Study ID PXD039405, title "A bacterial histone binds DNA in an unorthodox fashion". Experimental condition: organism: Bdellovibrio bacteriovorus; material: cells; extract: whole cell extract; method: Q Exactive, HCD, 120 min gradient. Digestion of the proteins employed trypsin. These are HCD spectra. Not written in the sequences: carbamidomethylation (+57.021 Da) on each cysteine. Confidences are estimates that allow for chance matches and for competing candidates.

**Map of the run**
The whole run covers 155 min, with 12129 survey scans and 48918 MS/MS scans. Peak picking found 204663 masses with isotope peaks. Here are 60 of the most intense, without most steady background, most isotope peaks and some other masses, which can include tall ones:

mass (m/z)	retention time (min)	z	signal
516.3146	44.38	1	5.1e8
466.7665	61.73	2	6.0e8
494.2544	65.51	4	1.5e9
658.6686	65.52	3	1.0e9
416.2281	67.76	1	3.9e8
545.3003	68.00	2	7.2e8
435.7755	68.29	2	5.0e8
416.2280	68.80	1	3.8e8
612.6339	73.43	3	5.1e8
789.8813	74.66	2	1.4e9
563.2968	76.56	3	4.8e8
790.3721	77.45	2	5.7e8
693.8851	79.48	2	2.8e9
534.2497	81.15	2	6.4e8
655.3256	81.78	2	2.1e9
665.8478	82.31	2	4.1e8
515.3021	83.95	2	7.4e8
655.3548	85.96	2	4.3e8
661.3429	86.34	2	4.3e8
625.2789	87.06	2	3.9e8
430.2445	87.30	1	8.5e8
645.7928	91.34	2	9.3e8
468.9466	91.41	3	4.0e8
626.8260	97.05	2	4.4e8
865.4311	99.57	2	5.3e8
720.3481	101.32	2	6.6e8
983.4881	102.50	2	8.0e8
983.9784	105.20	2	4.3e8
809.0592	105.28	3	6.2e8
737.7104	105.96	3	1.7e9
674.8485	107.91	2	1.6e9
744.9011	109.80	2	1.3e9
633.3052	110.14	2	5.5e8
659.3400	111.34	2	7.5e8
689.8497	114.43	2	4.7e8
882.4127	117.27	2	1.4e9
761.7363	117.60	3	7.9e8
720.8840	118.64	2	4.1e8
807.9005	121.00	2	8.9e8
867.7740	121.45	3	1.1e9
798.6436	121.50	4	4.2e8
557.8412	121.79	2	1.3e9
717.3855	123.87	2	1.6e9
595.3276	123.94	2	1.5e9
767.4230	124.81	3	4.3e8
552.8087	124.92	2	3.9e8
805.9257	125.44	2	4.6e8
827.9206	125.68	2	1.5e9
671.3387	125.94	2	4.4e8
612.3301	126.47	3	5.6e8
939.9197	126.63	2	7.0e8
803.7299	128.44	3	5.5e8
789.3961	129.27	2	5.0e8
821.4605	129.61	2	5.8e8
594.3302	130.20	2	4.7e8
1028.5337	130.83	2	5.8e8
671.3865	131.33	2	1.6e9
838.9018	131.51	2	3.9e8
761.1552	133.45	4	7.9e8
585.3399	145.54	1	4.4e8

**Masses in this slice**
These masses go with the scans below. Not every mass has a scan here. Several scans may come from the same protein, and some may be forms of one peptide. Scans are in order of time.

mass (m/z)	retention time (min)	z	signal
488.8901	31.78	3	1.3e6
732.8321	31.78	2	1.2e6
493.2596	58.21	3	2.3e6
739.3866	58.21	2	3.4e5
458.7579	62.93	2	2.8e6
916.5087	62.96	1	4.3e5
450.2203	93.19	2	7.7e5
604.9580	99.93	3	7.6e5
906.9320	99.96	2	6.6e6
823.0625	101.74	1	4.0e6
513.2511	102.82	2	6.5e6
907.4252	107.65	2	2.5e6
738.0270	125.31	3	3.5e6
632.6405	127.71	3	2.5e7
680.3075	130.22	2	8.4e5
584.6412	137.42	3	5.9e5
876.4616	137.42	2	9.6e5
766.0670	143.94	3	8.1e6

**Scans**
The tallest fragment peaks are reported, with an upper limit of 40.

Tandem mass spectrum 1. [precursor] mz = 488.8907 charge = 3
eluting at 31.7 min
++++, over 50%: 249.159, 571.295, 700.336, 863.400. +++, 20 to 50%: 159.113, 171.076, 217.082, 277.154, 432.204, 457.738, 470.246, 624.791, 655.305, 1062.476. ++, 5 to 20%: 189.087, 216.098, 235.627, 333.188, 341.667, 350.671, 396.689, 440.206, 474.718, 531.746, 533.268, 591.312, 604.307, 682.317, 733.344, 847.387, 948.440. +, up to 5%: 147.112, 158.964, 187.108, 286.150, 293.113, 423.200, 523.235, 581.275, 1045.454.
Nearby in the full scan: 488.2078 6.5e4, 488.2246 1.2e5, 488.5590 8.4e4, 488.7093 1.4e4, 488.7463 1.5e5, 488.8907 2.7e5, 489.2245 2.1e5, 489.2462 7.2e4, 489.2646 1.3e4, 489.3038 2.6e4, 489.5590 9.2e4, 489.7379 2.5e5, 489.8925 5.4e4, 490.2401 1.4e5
Suggested sequence: TDSVNTNEADRDK
Probability: 99%
Other candidates: none close
Protein: Putative exported protein (Bd3088, Q6MIR2)
Peaks accounted for: 147.112 = y1; 189.087 = a2; 217.082 = b2; 474.718 = y8++; 523.235 = y9-NH3++; 531.746 = y9++; 533.268 = y4; 581.275 = y10++; 604.307 = y5; 624.791 = y11++; 682.317 = y12++; 733.344 = y6; 847.387 = y7; 948.440 = y8; 1045.454 = y9-NH3; 1062.476 = y9
Probable second peptide in the scan: IYETHTGR, charge 2, m/z 488.75; its peaks: 277.154 = b2; 333.188 = y3; 470.246 = y4; 571.295 = y5; 700.336 = y6; 863.400 = y7

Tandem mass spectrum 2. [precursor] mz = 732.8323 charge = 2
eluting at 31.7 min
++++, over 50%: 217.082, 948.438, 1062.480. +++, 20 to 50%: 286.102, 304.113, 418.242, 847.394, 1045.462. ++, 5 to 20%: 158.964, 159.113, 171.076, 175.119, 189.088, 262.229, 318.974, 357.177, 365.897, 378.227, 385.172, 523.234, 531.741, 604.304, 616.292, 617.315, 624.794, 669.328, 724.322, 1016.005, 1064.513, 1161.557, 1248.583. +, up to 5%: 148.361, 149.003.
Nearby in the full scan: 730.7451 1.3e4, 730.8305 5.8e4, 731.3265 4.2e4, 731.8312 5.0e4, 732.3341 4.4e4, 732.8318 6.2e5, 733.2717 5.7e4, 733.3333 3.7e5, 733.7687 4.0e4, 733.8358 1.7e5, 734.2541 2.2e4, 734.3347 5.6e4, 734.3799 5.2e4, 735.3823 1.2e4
Same neutral mass as scan 1, at another charge and at about the same time. Recurring here: that scan's b2, y5, y7, y8, y9, y9++ and y11++.
Suggested sequence: TDSVNTNEADRDK
Probability: 99%
Other candidates: none close
Protein: Putative exported protein (Bd3088, Q6MIR2)
Peaks accounted for: 189.088 = a2; 217.082 = b2; 286.102 = b3-H2O; 304.113 = b3; 385.172 = b4-H2O; 418.242 = y3; 523.234 = y9-NH3++; 531.741 = y9++; 604.304 = y5; 624.794 = y11++; 724.322 = p-NH3++; 847.394 = y7; 948.438 = y8; 1045.462 = y9-NH3; 1062.480 = y9; 1161.557 = y10; 1248.583 = y11

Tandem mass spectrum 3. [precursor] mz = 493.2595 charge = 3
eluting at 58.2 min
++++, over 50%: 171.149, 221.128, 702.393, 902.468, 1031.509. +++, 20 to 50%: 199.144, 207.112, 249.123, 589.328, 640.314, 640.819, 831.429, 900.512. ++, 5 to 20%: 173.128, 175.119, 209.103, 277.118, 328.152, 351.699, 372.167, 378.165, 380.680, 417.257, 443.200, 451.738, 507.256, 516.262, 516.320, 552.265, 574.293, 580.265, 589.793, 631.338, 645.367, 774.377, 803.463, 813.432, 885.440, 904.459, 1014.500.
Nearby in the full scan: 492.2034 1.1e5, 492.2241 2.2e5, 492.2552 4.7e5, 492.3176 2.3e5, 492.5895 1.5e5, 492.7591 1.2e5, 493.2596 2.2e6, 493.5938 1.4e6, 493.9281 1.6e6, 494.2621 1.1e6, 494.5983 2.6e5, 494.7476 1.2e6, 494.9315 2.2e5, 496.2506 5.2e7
Suggested sequence: VVTFEAEGEVNRK
Probability: 99%
Other candidates: none close
Protein: Putative exported protein (Bd3088, Q6MIR2)
Peaks accounted for: 171.149 = a2; 199.144 = b2; 221.128 = internal TF-CO; 249.123 = internal TF; 277.118 = internal FE; 351.699 = y6++; 378.165 = internal TFE; 417.257 = y3; 451.738 = y8++; 507.256 = y9-H2O++; 516.262 = y9++; 516.320 = y4; 589.793 = y10++; 640.314 = y11++; 640.819 = y11++ M+1; 645.367 = y5; 702.393 = y6; 831.429 = y7; 885.440 = y8-NH3; 902.468 = y8; 1031.509 = y9

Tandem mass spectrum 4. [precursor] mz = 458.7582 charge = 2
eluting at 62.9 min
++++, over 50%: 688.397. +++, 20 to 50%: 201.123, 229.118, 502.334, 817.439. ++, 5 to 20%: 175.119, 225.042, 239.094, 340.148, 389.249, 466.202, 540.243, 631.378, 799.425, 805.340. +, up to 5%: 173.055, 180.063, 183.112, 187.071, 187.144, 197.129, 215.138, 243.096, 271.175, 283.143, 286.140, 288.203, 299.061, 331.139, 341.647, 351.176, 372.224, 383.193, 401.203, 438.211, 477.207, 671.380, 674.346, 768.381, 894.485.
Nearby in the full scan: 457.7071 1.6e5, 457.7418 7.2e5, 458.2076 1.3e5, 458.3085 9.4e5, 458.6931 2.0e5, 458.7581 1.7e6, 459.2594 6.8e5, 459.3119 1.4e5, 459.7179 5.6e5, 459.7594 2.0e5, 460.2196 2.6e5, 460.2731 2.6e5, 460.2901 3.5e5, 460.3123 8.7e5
Suggested sequence: VEGELTIR
Probability: 99%
Other candidates: none close
Protein: Putative exported protein (Bd3088, Q6MIR2)
Peaks accounted for: 175.119 = y1; 187.071 = internal EG; 187.144 = internal LT-CO; 197.129 = internal LT-H2O; 201.123 = a2; 215.138 = internal LT; 229.118 = b2; 271.175 = y2-NH3; 286.140 = b3; 288.203 = y2; 372.224 = y3-NH3; 389.249 = y3; 401.203 = internal GELT; 502.334 = y4; 631.378 = y5; 688.397 = y6; 799.425 = y7-H2O; 817.439 = y7

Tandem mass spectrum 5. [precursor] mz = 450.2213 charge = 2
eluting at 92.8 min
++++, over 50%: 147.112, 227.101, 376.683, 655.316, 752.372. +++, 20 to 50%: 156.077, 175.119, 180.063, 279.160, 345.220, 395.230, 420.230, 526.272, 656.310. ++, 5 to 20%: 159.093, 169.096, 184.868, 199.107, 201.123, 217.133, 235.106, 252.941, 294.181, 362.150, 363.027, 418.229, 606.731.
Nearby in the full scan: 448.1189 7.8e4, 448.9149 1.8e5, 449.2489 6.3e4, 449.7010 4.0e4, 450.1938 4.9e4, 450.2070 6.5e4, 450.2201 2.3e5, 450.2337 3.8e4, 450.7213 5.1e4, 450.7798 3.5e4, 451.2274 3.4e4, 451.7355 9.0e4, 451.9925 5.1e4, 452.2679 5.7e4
Suggested sequence: FPEMTFK
Probability: 99%
Other candidates: none close
Protein: Putative exported protein (Bd3088, Q6MIR2)
Peaks accounted for: 147.112 = y1; 199.107 = internal PE-CO; 217.133 = a2; 227.101 = internal PE; 294.181 = y2; 376.683 = y6++; 395.230 = y3; 526.272 = y4; 655.316 = y5; 752.372 = y6

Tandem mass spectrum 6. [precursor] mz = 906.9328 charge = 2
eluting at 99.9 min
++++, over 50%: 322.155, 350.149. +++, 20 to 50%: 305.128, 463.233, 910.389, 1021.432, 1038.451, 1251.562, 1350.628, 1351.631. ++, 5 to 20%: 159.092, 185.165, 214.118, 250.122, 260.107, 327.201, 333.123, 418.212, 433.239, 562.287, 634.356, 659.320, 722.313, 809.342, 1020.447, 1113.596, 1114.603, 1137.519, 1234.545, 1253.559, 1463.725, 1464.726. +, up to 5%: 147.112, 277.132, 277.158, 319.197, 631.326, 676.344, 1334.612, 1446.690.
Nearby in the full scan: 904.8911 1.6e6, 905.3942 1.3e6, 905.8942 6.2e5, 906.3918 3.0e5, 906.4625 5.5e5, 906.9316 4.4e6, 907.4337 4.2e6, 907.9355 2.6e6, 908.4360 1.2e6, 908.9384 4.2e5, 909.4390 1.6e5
Suggested sequence: WYIVNVQTSCENTAK
Probability: 99%
Other candidates: none close
Protein: Transcription termination/antitermination protein NusG (nusG, Q6MJ02)
Peaks accounted for: 147.112 = y1; 159.092 = imm(W); 214.118 = internal VN; 319.197 = y3; 322.155 = a2; 327.201 = internal IVN; 350.149 = b2; 433.239 = y4; 463.233 = b3; 562.287 = y5; 659.320 = b5-NH3; 676.344 = b5; 722.313 = y6; 809.342 = y7; 910.389 = y8; 1020.447 = y9-H2O; 1021.432 = y9-NH3; 1038.451 = y9; 1137.519 = y10; 1234.545 = b10-NH3; 1350.628 = y12; 1351.631 = y12 M+1; 1446.690 = y13-NH3; 1463.725 = y13; 1464.726 = y13 M+1

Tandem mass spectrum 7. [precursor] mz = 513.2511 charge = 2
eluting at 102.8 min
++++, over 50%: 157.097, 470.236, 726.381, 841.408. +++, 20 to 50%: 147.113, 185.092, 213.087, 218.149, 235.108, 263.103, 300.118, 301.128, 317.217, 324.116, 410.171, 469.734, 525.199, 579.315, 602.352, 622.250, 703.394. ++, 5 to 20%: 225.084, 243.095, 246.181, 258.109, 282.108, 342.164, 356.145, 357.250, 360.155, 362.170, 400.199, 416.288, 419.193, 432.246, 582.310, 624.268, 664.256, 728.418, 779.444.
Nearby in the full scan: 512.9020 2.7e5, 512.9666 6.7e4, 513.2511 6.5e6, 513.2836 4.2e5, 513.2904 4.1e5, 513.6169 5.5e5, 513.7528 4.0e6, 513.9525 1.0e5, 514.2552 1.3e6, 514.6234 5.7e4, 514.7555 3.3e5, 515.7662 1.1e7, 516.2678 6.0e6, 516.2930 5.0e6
Suggested sequence: SPDFFDVAK
Probability: 99%
Other candidates: none close
Protein: Putative exported protein (Bd3088, Q6MIR2)
Peaks accounted for: 147.113 = y1; 157.097 = a2; 185.092 = b2; 213.087 = internal PD; 218.149 = y2; 235.108 = internal DF-CO; 263.103 = internal DF; 282.108 = b3-H2O; 300.118 = b3; 317.217 = y3; 360.155 = internal PDF; 362.170 = internal FDV; 410.171 = internal DFF; 432.246 = y4; 469.734 = y8++; 470.236 = y8++ M+1; 525.199 = internal DFFD; 579.315 = y5; 622.250 = internal PDFFD; 726.381 = y6; 841.408 = y7

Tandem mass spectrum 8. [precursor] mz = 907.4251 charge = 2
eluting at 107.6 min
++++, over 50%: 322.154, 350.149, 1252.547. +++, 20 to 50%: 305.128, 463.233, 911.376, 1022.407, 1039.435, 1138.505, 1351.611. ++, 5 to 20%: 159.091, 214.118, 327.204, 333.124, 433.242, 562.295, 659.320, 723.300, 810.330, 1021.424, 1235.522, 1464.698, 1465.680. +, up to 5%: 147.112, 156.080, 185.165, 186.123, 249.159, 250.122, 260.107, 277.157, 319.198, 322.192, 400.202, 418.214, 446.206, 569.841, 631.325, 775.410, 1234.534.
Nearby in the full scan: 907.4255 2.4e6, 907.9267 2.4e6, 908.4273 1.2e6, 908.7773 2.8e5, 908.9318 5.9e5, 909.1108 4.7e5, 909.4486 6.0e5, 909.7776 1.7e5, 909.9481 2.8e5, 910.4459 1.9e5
Against scan 6, this peptide measures about 0.98 Da heavier. The peaks in common include scan 6's b2, b3, y1 and y3. Shifted by that mass: scan 6's y6 to 723.300, y7 to 810.330, y8 to 911.376, y9 to 1039.435, y10 to 1138.505.
Suggested sequence: WYIVNVQTSCEN[+0.9840]TAK
Probability: 60%
Other candidates: none close
Protein: Transcription termination/antitermination protein NusG (nusG, Q6MJ02), if the peptide is right
Peaks accounted for: 147.112 = y1; 159.091 = imm(W); 186.123 = internal VN-CO; 214.118 = internal VN; 249.159 = internal YI-CO; 277.157 = internal YI; 319.198 = y3; 322.154 = a2; 327.204 = internal IVN; 350.149 = b2; 463.233 = b3; 562.295 = b4; 659.320 = b5-NH3; 723.300 = y6; 775.410 = b6; 810.330 = y7; 911.376 = y8; 1021.424 = y9-H2O; 1022.407 = y9-NH3; 1039.435 = y9; 1138.505 = y10; 1235.522 = y11-NH3; 1252.547 = y11; 1351.611 = y12; 1464.698 = y13

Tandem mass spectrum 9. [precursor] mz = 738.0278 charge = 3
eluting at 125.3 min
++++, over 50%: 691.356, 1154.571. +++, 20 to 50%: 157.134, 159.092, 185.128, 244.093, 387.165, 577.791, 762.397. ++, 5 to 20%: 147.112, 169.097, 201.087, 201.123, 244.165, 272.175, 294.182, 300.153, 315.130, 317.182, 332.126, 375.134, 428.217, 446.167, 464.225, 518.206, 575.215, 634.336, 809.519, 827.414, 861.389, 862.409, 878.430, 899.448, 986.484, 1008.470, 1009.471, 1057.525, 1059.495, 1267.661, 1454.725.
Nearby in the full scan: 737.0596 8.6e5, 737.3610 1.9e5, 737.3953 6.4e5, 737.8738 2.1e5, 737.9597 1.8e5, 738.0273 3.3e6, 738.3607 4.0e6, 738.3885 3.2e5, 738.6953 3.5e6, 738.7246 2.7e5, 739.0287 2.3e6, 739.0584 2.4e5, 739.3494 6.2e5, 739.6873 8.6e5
Suggested sequence: IADQMAEWLPASHAPNWFK
Probability: 99%
Other candidates: none close
Protein: Hypothetical Membrane Spanning Protein (Bd0592, Q6MQ88)
Peaks accounted for: 147.112 = y1; 157.134 = a2; 159.092 = imm(W); 169.097 = internal PA; 185.128 = b2; 201.087 = internal AE; 244.093 = internal DQ; 294.182 = y2; 300.153 = b3; 315.130 = internal ADQ; 332.126 = internal MAE; 375.134 = internal DQM; 387.165 = internal AEW; 428.217 = b4; 446.167 = internal ADQM; 464.225 = internal PASHA; 518.206 = internal MAEW; 577.791 = y10++; 634.336 = y11++; 691.356 = y5; 762.397 = y6; 827.414 = y14++; 899.448 = y7; 986.484 = y8; 1057.525 = y9; 1154.571 = y10; 1267.661 = y11

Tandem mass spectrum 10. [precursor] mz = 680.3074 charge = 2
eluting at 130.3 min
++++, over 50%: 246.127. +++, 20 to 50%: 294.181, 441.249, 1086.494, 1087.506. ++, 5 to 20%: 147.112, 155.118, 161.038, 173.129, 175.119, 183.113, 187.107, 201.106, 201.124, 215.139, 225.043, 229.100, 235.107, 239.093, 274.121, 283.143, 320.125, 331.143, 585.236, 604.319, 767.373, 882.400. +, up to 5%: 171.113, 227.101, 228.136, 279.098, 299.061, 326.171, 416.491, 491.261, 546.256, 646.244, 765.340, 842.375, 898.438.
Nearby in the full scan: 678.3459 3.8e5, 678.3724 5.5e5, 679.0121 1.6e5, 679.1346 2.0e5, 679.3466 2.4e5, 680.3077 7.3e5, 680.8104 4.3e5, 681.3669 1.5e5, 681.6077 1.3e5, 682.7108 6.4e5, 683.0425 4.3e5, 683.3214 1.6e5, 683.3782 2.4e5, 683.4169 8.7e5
Suggested sequence: CLGFDYYFFK
Probability: 99%
Other candidates: none close
Protein: Hypothetical Membrane Spanning Protein (Bd0592, Q6MQ88)
Peaks accounted for: 147.112 = y1; 171.113 = internal LG; 246.127 = a2; 274.121 = b2; 279.098 = internal DY; 294.181 = y2; 320.125 = internal GFD; 331.143 = b3; 441.249 = y3; 604.319 = y4; 767.373 = y5; 882.400 = y6; 1086.494 = y8; 1087.506 = y8 M+1

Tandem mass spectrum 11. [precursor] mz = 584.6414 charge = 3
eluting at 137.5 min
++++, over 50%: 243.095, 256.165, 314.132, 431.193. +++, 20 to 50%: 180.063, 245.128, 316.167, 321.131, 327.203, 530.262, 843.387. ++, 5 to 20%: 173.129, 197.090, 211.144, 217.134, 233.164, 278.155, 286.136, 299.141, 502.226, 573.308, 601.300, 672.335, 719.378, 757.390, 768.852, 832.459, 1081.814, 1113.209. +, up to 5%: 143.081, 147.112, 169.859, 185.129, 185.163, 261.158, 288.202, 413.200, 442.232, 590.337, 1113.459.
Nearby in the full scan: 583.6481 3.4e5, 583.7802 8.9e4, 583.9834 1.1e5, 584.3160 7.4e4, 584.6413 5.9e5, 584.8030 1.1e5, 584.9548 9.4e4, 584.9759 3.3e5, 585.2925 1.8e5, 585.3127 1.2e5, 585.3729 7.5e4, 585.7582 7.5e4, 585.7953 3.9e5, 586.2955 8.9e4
Suggested sequence: IFLGYYYLEQALMK
Probability: 90%
Other candidates: none close
Protein: Hypothetical Membrane Spanning Protein (Bd0592, Q6MQ88)
Peaks accounted for: 147.112 = y1; 233.164 = a2; 261.158 = b2; 278.155 = y2; 573.308 = y5-NH3; 590.337 = y5; 719.378 = y6; 757.390 = b6; 832.459 = y7

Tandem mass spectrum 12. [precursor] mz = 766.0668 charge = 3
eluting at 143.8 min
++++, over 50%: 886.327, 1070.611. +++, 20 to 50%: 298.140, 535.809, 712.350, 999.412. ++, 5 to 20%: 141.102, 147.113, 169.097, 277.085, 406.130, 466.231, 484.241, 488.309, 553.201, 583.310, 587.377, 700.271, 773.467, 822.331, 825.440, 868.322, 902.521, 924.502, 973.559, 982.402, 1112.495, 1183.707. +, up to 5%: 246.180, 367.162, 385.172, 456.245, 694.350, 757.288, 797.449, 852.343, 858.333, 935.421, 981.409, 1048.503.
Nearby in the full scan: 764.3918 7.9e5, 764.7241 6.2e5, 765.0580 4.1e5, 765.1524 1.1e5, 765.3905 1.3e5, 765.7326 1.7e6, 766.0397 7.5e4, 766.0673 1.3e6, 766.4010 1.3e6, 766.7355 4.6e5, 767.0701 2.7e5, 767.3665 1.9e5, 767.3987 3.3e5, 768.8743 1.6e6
Suggested sequence: M[+15.9949]EEFFGEILIPAESVVELVK at M+1
Probability: 99%
Other candidates: none close
Protein: Transcription termination/antitermination protein NusG (nusG, Q6MJ02)
Peaks accounted for: 141.102 = internal PA-CO; 147.113 = y1; 169.097 = internal PA; 246.180 = y2; 277.085 = b2; 298.140 = internal PAE; 385.172 = internal PAES; 406.130 = b3; 484.241 = internal PAESV; 488.309 = y4; 535.809 = y10++; 553.201 = b4; 583.310 = internal PAESVV; 587.377 = y5; 700.271 = b5; 757.288 = b6; 773.467 = y7; 822.331 = b7-CH4SO; 858.333 = a7; 868.322 = b7-H2O; 886.327 = b7; 902.521 = y8; 935.421 = b8-CH4SO; 973.559 = y9; 981.409 = b8-H2O; 999.412 = b8; 1048.503 = b9-CH4SO; 1070.611 = y10; 1112.495 = b9; 1183.707 = y11

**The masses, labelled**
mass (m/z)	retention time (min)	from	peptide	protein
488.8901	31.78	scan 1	TDSVNTNEADRDK	Putative exported protein (Q6MIR2)
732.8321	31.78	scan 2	TDSVNTNEADRDK	Putative exported protein (Q6MIR2)
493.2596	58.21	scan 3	VVTFEAEGEVNRK	Putative exported protein (Q6MIR2)
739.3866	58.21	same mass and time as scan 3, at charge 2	VVTFEAEGEVNRK	Putative exported protein (Q6MIR2)
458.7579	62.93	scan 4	VEGELTIR	Putative exported protein (Q6MIR2)
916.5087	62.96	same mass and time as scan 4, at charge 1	VEGELTIR	Putative exported protein (Q6MIR2)
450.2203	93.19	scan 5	FPEMTFK	Putative exported protein (Q6MIR2)
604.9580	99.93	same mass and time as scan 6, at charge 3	WYIVNVQTSCENTAK	nusG
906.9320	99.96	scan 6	WYIVNVQTSCENTAK	nusG
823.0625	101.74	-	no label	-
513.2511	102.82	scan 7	SPDFFDVAK	Putative exported protein (Q6MIR2)
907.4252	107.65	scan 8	WYIVNVQTSCEN[+0.9840]TAK (uncertain)	nusG, if the peptide is right
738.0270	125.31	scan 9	IADQMAEWLPASHAPNWFK	Hypothetical Membrane Spanning Protein (Q6MQ88)
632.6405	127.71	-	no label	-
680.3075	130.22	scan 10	CLGFDYYFFK	Hypothetical Membrane Spanning Protein (Q6MQ88)
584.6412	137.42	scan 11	IFLGYYYLEQALMK	Hypothetical Membrane Spanning Protein (Q6MQ88)
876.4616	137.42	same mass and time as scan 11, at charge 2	IFLGYYYLEQALMK	Hypothetical Membrane Spanning Protein (Q6MQ88)
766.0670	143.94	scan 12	M[+15.9949]EEFFGEILIPAESVVELVK at M+1	nusG

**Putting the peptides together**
- Scans 1, 2, 3, 4, 5 and 7: 5 peptides of Putative exported protein (Bd3088, Q6MIR2). These scans cover residues 73-85, 89-104, 118-125 and 149-161 of its 201 residues.
- Scans 6 and 12: 2 peptides of Transcription termination/antitermination protein NusG (nusG, Q6MJ02). These scans cover residues 5-19 and 31-50 of its 177 residues. Scan 8 may belong here too.
- Scans 9, 10 and 11: 3 peptides of Hypothetical Membrane Spanning Protein (Bd0592, Q6MQ88). These scans cover residues 23-36, 47-65 and 144-153 of its 160 residues.